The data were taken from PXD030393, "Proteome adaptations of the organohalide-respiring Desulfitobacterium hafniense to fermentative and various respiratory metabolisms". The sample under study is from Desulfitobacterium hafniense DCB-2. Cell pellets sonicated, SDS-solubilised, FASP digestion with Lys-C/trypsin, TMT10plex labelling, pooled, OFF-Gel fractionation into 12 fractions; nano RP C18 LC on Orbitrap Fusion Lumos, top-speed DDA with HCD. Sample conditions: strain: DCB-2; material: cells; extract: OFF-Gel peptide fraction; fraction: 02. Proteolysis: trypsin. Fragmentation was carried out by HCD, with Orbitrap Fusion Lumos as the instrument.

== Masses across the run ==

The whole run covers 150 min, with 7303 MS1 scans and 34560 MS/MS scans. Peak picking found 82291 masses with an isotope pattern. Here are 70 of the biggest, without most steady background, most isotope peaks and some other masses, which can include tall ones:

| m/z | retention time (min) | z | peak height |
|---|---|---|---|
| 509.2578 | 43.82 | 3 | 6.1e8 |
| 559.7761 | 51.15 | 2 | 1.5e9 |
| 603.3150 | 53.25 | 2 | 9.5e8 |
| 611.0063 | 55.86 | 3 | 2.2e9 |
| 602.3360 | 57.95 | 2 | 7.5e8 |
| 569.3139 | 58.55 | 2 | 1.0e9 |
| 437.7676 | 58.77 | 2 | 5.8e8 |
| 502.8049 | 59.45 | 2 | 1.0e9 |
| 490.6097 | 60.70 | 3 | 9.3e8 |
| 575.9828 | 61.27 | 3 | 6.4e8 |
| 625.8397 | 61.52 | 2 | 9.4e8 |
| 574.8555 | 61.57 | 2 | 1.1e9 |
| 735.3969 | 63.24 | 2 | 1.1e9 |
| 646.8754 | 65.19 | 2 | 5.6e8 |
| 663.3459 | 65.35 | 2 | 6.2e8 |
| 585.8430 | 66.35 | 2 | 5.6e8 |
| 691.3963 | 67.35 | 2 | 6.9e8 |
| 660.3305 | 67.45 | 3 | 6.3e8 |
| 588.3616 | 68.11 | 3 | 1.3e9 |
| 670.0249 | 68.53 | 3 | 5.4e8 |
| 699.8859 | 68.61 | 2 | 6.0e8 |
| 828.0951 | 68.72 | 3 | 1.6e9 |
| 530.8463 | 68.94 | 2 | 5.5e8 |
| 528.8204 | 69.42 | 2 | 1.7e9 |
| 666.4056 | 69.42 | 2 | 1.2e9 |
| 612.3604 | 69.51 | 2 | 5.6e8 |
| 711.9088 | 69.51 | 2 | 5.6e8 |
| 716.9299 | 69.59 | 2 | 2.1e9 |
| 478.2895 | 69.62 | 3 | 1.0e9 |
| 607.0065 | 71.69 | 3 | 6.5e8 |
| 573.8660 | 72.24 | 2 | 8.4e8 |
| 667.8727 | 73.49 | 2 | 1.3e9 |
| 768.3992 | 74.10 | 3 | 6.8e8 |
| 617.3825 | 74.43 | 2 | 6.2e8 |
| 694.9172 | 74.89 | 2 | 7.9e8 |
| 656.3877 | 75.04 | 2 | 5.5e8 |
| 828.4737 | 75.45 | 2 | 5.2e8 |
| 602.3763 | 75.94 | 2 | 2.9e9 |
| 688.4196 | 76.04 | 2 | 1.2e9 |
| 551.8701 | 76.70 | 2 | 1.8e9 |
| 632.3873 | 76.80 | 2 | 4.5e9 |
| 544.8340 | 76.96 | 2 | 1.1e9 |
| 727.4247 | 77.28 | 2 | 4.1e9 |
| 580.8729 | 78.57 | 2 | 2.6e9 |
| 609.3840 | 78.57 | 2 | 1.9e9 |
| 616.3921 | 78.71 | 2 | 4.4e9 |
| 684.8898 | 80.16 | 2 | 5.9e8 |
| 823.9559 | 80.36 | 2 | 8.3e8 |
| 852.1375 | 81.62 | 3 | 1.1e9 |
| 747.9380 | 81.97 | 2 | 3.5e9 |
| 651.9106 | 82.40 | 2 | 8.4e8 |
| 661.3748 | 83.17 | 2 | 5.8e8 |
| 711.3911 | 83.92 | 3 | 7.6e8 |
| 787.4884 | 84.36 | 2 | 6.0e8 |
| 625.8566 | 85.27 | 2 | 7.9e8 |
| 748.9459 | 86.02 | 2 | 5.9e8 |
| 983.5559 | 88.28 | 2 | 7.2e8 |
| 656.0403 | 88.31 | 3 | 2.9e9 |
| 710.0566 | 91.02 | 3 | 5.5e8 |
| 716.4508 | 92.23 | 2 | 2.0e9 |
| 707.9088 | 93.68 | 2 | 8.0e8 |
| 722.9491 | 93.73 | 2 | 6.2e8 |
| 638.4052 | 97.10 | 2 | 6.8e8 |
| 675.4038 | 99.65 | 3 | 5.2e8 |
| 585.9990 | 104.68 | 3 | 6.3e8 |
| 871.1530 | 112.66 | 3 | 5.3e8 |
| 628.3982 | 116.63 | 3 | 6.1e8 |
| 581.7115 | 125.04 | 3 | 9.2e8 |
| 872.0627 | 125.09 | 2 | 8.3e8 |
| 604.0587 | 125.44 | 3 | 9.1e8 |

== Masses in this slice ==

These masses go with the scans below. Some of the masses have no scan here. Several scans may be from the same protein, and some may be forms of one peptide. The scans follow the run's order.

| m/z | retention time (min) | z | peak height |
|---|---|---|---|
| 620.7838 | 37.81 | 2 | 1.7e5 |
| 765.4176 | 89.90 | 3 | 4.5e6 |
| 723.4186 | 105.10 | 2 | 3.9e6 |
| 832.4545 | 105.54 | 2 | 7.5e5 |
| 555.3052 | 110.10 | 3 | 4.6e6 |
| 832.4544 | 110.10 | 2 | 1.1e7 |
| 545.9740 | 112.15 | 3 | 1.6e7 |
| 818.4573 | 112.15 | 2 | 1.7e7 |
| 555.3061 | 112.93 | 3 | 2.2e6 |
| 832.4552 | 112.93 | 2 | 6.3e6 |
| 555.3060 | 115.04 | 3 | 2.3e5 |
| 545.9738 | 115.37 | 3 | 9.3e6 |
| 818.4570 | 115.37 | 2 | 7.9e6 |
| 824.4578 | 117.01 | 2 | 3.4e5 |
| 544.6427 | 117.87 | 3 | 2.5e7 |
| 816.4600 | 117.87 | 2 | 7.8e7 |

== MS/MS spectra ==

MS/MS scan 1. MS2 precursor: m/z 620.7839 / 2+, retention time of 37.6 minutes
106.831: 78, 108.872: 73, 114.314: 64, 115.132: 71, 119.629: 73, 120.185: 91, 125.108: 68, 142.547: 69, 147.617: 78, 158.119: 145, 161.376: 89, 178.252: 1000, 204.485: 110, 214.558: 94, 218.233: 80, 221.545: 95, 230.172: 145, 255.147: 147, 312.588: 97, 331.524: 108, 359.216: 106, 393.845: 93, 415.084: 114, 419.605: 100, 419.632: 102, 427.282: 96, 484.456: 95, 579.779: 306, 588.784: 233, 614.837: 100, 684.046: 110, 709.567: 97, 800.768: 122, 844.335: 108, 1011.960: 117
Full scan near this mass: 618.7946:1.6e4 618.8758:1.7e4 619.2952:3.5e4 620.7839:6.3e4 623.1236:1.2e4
What each peak is: none made
Candidate: no peptide assigned

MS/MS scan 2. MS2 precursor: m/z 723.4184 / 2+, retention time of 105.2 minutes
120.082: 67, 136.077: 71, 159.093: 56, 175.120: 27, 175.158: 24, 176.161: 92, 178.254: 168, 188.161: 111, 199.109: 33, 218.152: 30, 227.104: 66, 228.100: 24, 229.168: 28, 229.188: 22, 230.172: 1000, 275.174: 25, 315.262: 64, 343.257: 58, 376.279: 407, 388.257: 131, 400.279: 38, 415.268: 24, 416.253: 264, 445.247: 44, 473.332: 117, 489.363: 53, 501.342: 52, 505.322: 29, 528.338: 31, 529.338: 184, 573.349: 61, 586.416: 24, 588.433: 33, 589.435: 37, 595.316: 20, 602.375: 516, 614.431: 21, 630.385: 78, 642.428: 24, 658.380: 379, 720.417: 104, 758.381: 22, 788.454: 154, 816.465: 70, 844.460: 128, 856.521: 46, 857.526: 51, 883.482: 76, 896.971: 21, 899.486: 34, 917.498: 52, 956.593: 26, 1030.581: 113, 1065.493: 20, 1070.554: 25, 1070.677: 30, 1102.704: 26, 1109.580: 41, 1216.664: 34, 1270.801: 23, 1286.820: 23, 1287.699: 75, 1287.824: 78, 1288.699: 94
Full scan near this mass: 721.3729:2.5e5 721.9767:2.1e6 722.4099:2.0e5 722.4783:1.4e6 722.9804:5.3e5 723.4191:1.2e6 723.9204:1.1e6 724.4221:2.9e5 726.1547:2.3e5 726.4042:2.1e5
What each peak is: 376.279 is y1, 505.322 is y2, 602.375 is y3, 788.454 is y4, 917.498 is y5, 1030.581 is y6, 416.253 is b1, 529.338 is b2, 658.380 is b3, 844.460 is b4, 1070.554 is b6, 899.486 is y5-H2O, 388.257 is a1, 501.342 is a2, 630.385 is a3, 816.465 is a4, 199.109 is int(PE-CO), 227.104 is int(PE), 159.093 is imm(W), 230.172 is tag ion
Candidate: (tmt)-WLEWPEK(tmt)
Match confidence: near certain, 99%
Alternative assignments: none

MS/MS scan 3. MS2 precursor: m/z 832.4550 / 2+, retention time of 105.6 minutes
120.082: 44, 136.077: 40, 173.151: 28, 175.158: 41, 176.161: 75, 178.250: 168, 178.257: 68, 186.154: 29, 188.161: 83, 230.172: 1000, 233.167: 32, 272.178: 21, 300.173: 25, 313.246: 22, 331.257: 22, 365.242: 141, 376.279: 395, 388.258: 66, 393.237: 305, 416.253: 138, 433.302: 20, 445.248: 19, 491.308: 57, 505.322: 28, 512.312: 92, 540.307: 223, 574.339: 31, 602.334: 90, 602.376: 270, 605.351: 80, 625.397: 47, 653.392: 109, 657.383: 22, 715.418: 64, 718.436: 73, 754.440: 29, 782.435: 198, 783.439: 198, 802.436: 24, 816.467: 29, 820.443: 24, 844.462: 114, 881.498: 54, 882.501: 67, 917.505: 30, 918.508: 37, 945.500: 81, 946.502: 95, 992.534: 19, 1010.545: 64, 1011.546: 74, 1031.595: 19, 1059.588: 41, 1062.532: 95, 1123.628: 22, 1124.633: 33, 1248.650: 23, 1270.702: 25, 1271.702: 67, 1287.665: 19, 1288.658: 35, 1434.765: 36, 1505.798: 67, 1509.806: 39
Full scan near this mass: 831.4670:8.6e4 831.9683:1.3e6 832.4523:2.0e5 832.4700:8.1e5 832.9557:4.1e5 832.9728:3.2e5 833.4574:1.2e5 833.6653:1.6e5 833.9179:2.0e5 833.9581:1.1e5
Against scan 2, the neutral mass is about 218.07 Da heavier. Shared peaks include scan 2's b1, y1, y2 and y3. Moved by the same mass: scan 2's b4 to 1062.532 (b5 here), y6 to 1248.650 (y7 here).
What each peak is: 376.279 is y1, 505.322 is y2, 602.376 is y3, 820.443 is y4, 1248.650 is y7, 416.253 is b1, 602.334 is b2, 715.418 is b3, 844.462 is b4, 1062.532 is b5, 802.436 is y4-H2O, 388.258 is a1, 574.339 is a2, 816.467 is a4, 230.172 is tag ion
Candidate: (tmt)-WWLEW(diox)PEK(tmt)
Match confidence: very likely, 90%
Alternative assignments: none

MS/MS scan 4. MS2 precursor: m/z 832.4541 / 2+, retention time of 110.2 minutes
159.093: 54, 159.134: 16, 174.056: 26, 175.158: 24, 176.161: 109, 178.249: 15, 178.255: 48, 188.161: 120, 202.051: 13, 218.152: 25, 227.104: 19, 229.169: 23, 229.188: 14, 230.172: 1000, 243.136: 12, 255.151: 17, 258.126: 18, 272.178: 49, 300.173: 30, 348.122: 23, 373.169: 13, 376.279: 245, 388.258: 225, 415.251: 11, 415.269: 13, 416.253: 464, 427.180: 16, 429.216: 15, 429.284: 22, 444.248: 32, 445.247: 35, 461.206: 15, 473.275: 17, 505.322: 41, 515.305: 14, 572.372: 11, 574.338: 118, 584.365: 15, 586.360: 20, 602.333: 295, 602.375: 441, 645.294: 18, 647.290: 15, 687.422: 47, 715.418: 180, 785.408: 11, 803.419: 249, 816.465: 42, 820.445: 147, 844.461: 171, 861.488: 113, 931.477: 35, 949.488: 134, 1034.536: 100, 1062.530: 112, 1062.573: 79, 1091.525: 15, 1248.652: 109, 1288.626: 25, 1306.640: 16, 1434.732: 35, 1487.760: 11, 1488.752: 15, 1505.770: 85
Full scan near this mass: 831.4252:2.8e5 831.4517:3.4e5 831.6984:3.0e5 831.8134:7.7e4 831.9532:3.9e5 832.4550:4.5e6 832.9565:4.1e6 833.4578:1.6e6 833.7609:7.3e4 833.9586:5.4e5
The same precursor as scan 3, but 5 min later. Shared peaks include that scan's b3, b4, b5, y1, y2, y3, y4 and y7.
What each peak is: 376.279 is y1, 505.322 is y2, 602.375 is y3, 820.445 is y4, 949.488 is y5, 1062.573 is y6, 1248.652 is y7, 416.253 is b1, 602.333 is b2, 715.418 is b3, 844.461 is b4, 1062.530 is b5, 1288.626 is b7, 584.365 is y3-H2O, 803.419 is y4-NH3, 931.477 is y5-H2O, 388.258 is a1, 574.338 is a2, 687.422 is a3, 816.465 is a4, 1034.536 is a5, 227.104 is int(PE), 243.136 is int(LE), 272.178 is int(WL-CO), 300.173 is int(WL), 348.122 is int(EW(diox)), 429.216 is int(WLE), 461.206 is int(LEW(diox)), 647.290 is int(WLEW(diox)), 159.093 is imm(W), 230.172 is tag ion
Candidate: (tmt)-WWLEW(diox)PEK(tmt)
Match confidence: very likely, 90%
Alternative assignments: none

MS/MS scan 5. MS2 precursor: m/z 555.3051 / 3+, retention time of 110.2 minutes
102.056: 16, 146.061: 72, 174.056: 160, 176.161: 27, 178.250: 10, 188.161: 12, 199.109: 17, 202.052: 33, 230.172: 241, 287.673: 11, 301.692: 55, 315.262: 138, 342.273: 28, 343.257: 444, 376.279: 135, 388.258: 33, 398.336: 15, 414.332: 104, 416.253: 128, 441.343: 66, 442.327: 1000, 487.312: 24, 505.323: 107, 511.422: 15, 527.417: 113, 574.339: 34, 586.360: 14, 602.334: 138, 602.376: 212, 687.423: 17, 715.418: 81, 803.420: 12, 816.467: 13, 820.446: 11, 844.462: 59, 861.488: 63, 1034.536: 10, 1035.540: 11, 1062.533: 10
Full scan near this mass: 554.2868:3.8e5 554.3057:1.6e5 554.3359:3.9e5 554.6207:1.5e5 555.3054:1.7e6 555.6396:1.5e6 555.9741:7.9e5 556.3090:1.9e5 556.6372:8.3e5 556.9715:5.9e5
The same neutral mass as scan 4, in a different charge state and at about the same time. Shared peaks include that scan's b2, b3, b4, b5, y1, y2, y3 and y4.
What each peak is: 376.279 is y1, 505.323 is y2, 602.376 is y3, 301.692 is y3^2, 820.446 is y4, 416.253 is b1, 602.334 is b2, 715.418 is b3, 844.462 is b4, 1062.533 is b5, 487.312 is y2-H2O, 803.420 is y4-NH3, 388.258 is a1, 574.339 is a2, 687.423 is a3, 816.467 is a4, 1034.536 is a5, 102.056 is imm(E), 230.172 is tag ion, 1035.540 is a5+i
Candidate: (tmt)-WWLEW(diox)PEK(tmt)
Match confidence: very likely, 90%
Alternative assignments: none

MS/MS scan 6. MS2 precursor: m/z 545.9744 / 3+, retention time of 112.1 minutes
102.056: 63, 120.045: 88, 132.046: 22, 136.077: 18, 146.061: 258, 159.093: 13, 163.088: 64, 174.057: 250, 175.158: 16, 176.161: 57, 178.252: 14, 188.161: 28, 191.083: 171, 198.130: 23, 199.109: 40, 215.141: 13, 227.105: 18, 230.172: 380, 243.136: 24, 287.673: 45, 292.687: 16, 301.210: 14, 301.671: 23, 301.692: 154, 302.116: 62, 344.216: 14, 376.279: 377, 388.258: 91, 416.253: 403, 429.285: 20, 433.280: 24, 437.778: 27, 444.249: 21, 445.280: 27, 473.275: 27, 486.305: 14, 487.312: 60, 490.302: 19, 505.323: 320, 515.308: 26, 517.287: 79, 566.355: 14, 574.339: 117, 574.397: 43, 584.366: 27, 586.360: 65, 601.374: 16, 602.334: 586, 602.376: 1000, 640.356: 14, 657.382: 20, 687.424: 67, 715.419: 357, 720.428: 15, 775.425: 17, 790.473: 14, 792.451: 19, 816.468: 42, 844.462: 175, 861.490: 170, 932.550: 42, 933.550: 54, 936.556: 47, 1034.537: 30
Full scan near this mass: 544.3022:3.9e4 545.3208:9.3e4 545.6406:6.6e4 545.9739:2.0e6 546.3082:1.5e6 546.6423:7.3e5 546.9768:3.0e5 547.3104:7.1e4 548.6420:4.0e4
Compared with scan 5, this peptide measures about 27.99 Da lighter. Recurring here: that scan's b1, b2, b3, b4, y1, y2, y3 and y3^2. Shifted by that mass: that scan's b5 to 1034.537, y4 to 792.451.
What each peak is: 376.279 is y1, 505.323 is y2, 602.376 is y3, 301.692 is y3^2, 792.451 is y4, 416.253 is b1, 602.334 is b2, 715.419 is b3, 844.462 is b4, 1034.537 is b5, 487.312 is y2-H2O, 584.366 is y3-H2O, 292.687 is y3-H2O^2, 775.425 is y4-NH3, 388.258 is a1, 574.339 is a2, 687.424 is a3, 816.468 is a4, 199.109 is int(PE-CO), 215.141 is int(LE-CO), 227.105 is int(PE), 243.136 is int(LE), 102.056 is imm(E), 159.093 is imm(W), 230.172 is tag ion
Candidate: (tmt)-WWLEW(kyn)PEK(tmt)
Match confidence: very likely, 90%
Alternative assignments: none

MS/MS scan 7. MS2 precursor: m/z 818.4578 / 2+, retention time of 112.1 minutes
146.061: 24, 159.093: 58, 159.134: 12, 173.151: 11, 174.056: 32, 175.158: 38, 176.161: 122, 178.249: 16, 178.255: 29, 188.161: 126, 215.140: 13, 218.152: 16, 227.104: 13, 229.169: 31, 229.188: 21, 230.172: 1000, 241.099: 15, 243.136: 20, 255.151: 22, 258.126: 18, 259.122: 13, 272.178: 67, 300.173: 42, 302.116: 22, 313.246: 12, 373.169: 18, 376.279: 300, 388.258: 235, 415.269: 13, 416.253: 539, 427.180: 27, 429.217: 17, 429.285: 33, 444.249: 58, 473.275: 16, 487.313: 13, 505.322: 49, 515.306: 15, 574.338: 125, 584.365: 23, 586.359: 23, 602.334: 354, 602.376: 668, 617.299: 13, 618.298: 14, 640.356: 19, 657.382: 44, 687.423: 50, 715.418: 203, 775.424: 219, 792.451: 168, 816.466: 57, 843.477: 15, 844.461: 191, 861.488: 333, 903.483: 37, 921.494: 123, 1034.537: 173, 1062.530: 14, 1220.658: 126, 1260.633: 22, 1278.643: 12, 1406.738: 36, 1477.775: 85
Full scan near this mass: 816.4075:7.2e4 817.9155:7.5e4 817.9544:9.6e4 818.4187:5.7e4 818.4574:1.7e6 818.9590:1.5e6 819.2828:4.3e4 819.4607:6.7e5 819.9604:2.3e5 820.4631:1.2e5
The same neutral mass as scan 6, in a different charge state and at about the same time. Recurring here: scan 6's b2, b3, b4, b5, y1, y2, y3 and y4.
What each peak is: 376.279 is y1, 505.322 is y2, 602.376 is y3, 792.451 is y4, 921.494 is y5, 1220.658 is y7, 416.253 is b1, 602.334 is b2, 715.418 is b3, 844.461 is b4, 1034.537 is b5, 1260.633 is b7, 487.313 is y2-H2O, 584.365 is y3-H2O, 775.424 is y4-NH3, 903.483 is y5-H2O, 388.258 is a1, 574.338 is a2, 687.423 is a3, 816.466 is a4, 215.140 is int(LE-CO), 227.104 is int(PE), 243.136 is int(LE), 272.178 is int(WL-CO), 300.173 is int(WL), 429.217 is int(WLE), 159.093 is imm(W), 230.172 is tag ion
Candidate: (tmt)-WWLEW(kyn)PEK(tmt)
Match confidence: very likely, 90%
Alternative assignments: none

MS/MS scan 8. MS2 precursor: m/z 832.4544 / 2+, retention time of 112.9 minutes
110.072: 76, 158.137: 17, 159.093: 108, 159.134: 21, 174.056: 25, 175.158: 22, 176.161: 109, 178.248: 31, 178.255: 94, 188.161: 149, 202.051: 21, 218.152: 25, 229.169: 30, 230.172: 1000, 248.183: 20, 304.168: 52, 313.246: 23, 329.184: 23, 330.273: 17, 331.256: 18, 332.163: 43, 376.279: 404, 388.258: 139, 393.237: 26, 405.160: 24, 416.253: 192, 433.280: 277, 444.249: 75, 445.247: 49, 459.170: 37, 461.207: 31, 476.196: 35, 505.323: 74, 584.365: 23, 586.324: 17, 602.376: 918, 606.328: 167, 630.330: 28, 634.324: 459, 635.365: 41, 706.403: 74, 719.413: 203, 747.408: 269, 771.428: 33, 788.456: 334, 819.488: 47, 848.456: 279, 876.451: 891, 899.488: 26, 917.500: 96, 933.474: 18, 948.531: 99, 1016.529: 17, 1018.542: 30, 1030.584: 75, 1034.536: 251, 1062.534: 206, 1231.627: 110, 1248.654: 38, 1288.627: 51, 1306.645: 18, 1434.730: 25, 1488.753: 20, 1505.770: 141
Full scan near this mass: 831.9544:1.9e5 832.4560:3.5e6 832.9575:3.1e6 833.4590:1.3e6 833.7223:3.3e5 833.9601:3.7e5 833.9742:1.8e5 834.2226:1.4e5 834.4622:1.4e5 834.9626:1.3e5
The same precursor as scan 4, but 3 min later. A modification may sit on another residue here, which would move the fragments between the two sites. Shared peaks include that scan's b1, b5, b7, y1, y2, y3 and y7.
What each peak is: 376.279 is y1, 505.323 is y2, 602.376 is y3, 788.456 is y4, 917.500 is y5, 1030.584 is y6, 1248.654 is y7, 416.253 is b1, 634.324 is b2, 747.408 is b3, 876.451 is b4, 1062.534 is b5, 1288.627 is b7, 584.365 is y3-H2O, 771.428 is y4-NH3, 899.488 is y5-H2O, 1231.627 is y7-NH3, 388.258 is a1, 606.328 is a2, 719.413 is a3, 848.456 is a4, 1034.536 is a5, 304.168 is int(W(diox)L-CO), 332.163 is int(W(diox)L), 461.207 is int(W(diox)LE), 159.093 is imm(W), 230.172 is tag ion
Candidate: (tmt)-WW(diox)LEWPEK(tmt)
Match confidence: very likely, 90%
Alternative assignments: none

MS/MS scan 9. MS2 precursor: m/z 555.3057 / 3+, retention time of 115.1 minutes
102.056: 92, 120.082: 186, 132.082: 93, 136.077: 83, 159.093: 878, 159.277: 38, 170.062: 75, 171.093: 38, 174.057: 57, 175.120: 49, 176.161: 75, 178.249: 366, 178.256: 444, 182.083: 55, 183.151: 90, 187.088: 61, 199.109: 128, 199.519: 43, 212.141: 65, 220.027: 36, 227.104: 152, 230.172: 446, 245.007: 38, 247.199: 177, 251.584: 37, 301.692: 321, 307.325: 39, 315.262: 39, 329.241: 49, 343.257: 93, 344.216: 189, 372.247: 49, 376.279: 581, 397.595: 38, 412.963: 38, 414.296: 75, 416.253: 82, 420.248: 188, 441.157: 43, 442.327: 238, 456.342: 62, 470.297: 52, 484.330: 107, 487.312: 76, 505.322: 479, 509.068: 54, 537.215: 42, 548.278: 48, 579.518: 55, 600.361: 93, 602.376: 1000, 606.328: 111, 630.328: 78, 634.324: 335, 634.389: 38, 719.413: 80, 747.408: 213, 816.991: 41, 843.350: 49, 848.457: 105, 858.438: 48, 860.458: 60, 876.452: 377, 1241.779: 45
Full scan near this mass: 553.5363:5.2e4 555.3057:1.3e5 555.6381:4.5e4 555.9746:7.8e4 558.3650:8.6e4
The same neutral mass as scan 3, in a different charge state, but 9 min later. A modification may sit on another residue here, which would move the fragments between the two sites. Shared peaks include that scan's b1, y1, y2 and y3.
What each peak is: 376.279 is y1, 505.322 is y2, 602.376 is y3, 301.692 is y3^2, 416.253 is b1, 634.324 is b2, 747.408 is b3, 876.452 is b4, 487.312 is y2-H2O, 858.438 is b4-H2O, 606.328 is a2, 719.413 is a3, 848.457 is a4, 199.109 is int(PE-CO), 227.104 is int(PE), 102.056 is imm(E), 159.093 is imm(W), 230.172 is tag ion
Candidate: (tmt)-WW(diox)LEWPEK(tmt)
Match confidence: very likely, 85%
Alternative assignments: none

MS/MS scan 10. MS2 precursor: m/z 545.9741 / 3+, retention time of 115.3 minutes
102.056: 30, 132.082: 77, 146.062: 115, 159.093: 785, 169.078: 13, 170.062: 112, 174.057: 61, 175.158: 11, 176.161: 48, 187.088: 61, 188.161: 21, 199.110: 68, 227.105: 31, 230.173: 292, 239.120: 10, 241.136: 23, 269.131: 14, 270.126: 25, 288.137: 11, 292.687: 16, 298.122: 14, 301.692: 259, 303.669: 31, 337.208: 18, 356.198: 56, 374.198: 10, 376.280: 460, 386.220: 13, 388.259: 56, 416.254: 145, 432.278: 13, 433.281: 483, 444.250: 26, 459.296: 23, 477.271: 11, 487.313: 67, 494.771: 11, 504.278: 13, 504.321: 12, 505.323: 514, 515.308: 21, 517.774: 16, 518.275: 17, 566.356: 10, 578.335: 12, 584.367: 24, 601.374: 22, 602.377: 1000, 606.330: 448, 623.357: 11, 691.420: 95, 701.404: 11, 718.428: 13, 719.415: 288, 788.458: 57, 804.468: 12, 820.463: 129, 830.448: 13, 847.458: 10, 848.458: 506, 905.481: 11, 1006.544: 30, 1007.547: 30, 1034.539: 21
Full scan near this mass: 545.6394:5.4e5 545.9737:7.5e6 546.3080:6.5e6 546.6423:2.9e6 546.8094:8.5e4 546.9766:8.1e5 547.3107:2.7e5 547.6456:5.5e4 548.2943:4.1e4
Same neutral mass as scan 7, at another charge, but 3 min later. A modification may sit on another residue here, which would move the fragments between the two sites. The peaks in common include scan 7's b1, b5, y1, y2 and y3.
What each peak is: 376.280 is y1, 505.323 is y2, 602.377 is y3, 301.692 is y3^2, 788.458 is y4, 416.254 is b1, 606.330 is b2, 719.415 is b3, 848.458 is b4, 1034.539 is b5, 487.313 is y2-H2O, 584.367 is y3-H2O, 292.687 is y3-H2O^2, 386.220 is y4-NH3^2, 701.404 is b3-H2O, 830.448 is b4-H2O, 388.259 is a1, 578.335 is a2, 691.420 is a3, 820.463 is a4, 1006.544 is a5, 199.110 is int(PE-CO), 227.105 is int(PE), 102.056 is imm(E), 159.093 is imm(W), 230.173 is tag ion, 1007.547 is a5+i
Candidate: (tmt)-WW(kyn)LEWPEK(tmt)
Match confidence: very likely, 90%
Alternative assignments: none

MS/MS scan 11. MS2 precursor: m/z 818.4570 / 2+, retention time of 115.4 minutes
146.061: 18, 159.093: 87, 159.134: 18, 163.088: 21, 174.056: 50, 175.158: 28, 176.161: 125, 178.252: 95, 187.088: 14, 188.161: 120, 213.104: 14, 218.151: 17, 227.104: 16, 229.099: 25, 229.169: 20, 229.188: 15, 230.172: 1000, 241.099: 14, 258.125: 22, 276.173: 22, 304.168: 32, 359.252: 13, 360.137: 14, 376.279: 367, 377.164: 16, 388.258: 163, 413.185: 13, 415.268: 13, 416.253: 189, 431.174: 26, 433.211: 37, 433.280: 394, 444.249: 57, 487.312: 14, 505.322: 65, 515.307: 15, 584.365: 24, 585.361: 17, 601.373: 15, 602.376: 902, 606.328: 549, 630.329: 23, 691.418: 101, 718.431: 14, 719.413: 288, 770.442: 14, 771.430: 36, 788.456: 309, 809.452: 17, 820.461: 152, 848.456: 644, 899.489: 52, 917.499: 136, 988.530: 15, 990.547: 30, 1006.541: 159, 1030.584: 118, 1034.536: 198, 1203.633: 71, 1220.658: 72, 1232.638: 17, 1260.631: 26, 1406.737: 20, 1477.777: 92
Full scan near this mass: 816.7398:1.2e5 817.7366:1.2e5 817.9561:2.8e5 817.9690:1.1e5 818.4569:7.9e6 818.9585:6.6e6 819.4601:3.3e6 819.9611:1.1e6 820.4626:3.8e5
Same neutral mass as scan 10, at another charge and at about the same time. Shared peaks include that scan's b2, b3, b4, b5, y1, y2, y3 and y4.
What each peak is: 376.279 is y1, 505.322 is y2, 602.376 is y3, 788.456 is y4, 917.499 is y5, 1030.584 is y6, 1220.658 is y7, 416.253 is b1, 606.328 is b2, 719.413 is b3, 848.456 is b4, 1034.536 is b5, 1260.631 is b7, 359.252 is y1-NH3, 487.312 is y2-H2O, 584.365 is y3-H2O, 770.442 is y4-H2O, 771.430 is y4-NH3, 899.489 is y5-H2O, 1203.633 is y7-NH3, 388.258 is a1, 691.418 is a3, 820.461 is a4, 1006.541 is a5, 1232.638 is a7, 809.452 is precursor-H2O^2, 227.104 is int(PE), 276.173 is int(W(kyn)L-CO), 304.168 is int(W(kyn)L), 413.185 is int(EWP), 433.211 is int(W(kyn)LE), 159.093 is imm(W), 230.172 is tag ion
Candidate: (tmt)-WW(kyn)LEWPEK(tmt)
Match confidence: very likely, 90%
Alternative assignments: none

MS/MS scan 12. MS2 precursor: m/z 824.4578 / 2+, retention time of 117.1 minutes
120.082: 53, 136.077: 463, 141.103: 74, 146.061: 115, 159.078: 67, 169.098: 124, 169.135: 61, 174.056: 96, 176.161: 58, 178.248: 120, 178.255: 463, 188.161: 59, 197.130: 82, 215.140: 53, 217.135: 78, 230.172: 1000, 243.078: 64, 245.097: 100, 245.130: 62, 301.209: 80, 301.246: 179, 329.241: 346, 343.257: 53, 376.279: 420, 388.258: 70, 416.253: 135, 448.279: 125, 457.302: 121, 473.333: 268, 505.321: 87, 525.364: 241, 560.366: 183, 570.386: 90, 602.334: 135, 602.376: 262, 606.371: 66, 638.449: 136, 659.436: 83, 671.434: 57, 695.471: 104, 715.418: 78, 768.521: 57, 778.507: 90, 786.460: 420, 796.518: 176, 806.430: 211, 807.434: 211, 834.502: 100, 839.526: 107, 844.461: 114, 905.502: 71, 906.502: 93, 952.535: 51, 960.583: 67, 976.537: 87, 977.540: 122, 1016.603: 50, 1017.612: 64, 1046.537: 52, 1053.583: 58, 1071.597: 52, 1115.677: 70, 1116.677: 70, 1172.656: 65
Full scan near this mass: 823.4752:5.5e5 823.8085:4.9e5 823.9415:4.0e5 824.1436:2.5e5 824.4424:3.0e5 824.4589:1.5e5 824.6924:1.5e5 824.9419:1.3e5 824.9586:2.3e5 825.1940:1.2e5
Relative to scan 6, this peptide measures about 12.00 Da heavier. Recurring here: scan 6's b1, b2, b3, b4, y1, y2 and y3. Shifted by that mass: that scan's b5 to 1046.537.
What each peak is: 376.279 is y1, 505.321 is y2, 602.376 is y3, 416.253 is b1, 602.334 is b2, 715.418 is b3, 844.461 is b4, 1046.537 is b5, 388.258 is a1, 230.172 is tag ion
Candidate: (tmt)-WWLEW(ox)PEK(tmt)
Match confidence: very likely, 90%
Alternative assignments: none

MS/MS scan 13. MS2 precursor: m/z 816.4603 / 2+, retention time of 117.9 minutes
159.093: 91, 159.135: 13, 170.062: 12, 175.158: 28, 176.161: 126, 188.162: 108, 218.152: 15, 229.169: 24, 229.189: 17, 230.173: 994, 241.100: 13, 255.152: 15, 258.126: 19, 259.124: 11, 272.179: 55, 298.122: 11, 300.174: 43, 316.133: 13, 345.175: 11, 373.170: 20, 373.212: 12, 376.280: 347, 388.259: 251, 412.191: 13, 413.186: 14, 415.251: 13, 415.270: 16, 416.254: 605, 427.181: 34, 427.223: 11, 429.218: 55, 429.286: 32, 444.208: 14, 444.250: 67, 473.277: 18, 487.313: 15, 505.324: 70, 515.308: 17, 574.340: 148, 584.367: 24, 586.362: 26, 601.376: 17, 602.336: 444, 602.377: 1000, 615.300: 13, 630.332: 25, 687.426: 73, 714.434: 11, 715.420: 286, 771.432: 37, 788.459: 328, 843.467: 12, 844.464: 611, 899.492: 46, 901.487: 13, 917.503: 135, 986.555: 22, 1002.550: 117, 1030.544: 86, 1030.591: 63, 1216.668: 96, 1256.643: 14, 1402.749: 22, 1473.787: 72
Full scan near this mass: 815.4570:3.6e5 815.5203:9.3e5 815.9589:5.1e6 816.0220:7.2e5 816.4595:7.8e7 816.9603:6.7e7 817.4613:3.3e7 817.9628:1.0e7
Compared with scan 11, this peptide measures about 3.99 Da lighter. Shared peaks include scan 11's b1, y1, y2, y3, y4, y5 and y6. Moved by the same mass: that scan's b2 to 602.336, b3 to 715.420, b4 to 844.464, b5 to 1030.544, b7 to 1256.643.
What each peak is: 376.280 is y1, 505.324 is y2, 602.377 is y3, 788.459 is y4, 917.503 is y5, 1030.591 is y6, 1216.668 is y7, 416.254 is b1, 602.336 is b2, 715.420 is b3, 844.464 is b4, 1030.544 is b5, 1256.643 is b7, 487.313 is y2-H2O, 584.367 is y3-H2O, 771.432 is y4-NH3, 899.492 is y5-H2O, 388.259 is a1, 574.340 is a2, 687.426 is a3, 1002.550 is a5, 272.179 is int(WL-CO), 298.122 is int(EW-H2O), 300.174 is int(WL), 316.133 is int(EW), 413.186 is int(EWP), 429.218 is int(WLE), 615.300 is int(WLEW), 159.093 is imm(W), 230.173 is tag ion
Candidate: (tmt)-WWLEWPEK(tmt)
Match confidence: near certain, 99%
Alternative assignments: none

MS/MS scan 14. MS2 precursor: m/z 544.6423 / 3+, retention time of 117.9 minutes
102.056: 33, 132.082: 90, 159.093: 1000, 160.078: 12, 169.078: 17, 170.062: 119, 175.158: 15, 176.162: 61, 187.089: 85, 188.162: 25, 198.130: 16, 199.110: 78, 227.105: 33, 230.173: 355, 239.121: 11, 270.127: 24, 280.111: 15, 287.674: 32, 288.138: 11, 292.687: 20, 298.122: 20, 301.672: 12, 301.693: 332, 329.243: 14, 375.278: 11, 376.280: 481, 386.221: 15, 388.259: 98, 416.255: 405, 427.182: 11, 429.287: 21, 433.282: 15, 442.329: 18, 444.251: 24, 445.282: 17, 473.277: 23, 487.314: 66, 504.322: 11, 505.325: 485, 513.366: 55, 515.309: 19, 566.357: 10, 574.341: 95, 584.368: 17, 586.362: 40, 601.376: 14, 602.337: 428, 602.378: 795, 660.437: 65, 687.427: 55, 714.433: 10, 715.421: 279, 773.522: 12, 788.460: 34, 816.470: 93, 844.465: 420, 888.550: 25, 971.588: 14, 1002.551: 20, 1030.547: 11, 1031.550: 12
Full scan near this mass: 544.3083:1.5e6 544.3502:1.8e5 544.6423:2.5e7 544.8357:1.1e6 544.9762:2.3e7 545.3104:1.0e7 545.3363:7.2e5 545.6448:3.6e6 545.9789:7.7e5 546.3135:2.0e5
Same neutral mass as scan 13, in a different charge state and at about the same time. Recurring here: scan 13's b2, b3, b4, b5, y1, y2, y3 and y4.
What each peak is: 376.280 is y1, 505.325 is y2, 602.378 is y3, 301.693 is y3^2, 788.460 is y4, 416.255 is b1, 602.337 is b2, 715.421 is b3, 844.465 is b4, 1030.547 is b5, 487.314 is y2-H2O, 584.368 is y3-H2O, 292.687 is y3-H2O^2, 386.221 is y4-NH3^2, 388.259 is a1, 574.341 is a2, 687.427 is a3, 816.470 is a4, 1002.551 is a5, 199.110 is int(PE-CO), 227.105 is int(PE), 102.056 is imm(E), 159.093 is imm(W), 230.173 is tag ion, 1031.550 is b5+i
Candidate: (tmt)-WWLEWPEK(tmt)
Match confidence: near certain, 99%
Alternative assignments: none

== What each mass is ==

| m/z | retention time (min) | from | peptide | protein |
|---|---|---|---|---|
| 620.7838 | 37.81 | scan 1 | unknown | - |
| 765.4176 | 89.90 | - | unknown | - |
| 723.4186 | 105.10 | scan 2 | (tmt)-WLEWPEK(tmt) | cprA |
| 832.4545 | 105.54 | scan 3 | (tmt)-WWLEW(diox)PEK(tmt) | cprA |
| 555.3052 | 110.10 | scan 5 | (tmt)-WWLEW(diox)PEK(tmt) | cprA |
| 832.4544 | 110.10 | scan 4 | (tmt)-WWLEW(diox)PEK(tmt) | cprA |
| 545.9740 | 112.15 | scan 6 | (tmt)-WWLEW(kyn)PEK(tmt) | cprA |
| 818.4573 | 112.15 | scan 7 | (tmt)-WWLEW(kyn)PEK(tmt) | cprA |
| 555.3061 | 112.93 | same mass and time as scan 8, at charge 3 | (tmt)-WW(diox)LEWPEK(tmt) | cprA |
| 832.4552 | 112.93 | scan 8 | (tmt)-WW(diox)LEWPEK(tmt) | cprA |
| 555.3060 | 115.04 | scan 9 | (tmt)-WW(diox)LEWPEK(tmt) | cprA |
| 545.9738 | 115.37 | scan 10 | (tmt)-WW(kyn)LEWPEK(tmt) | cprA |
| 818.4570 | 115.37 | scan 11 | (tmt)-WW(kyn)LEWPEK(tmt) | cprA |
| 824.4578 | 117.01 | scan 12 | (tmt)-WWLEW(ox)PEK(tmt) | cprA |
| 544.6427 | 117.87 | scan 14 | (tmt)-WWLEWPEK(tmt) | cprA |
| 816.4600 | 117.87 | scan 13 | (tmt)-WWLEWPEK(tmt) | cprA |

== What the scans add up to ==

- Scans 2, 3, 4, 5, 6, 7, 8, 9, 10, 11, 12, 13 and 14: 2 peptides of 3-chloro-4-hydroxyphenylacetate reductive dehalogenase (cprA, P81594). These scans cover residues 434-441 of its 445 residues.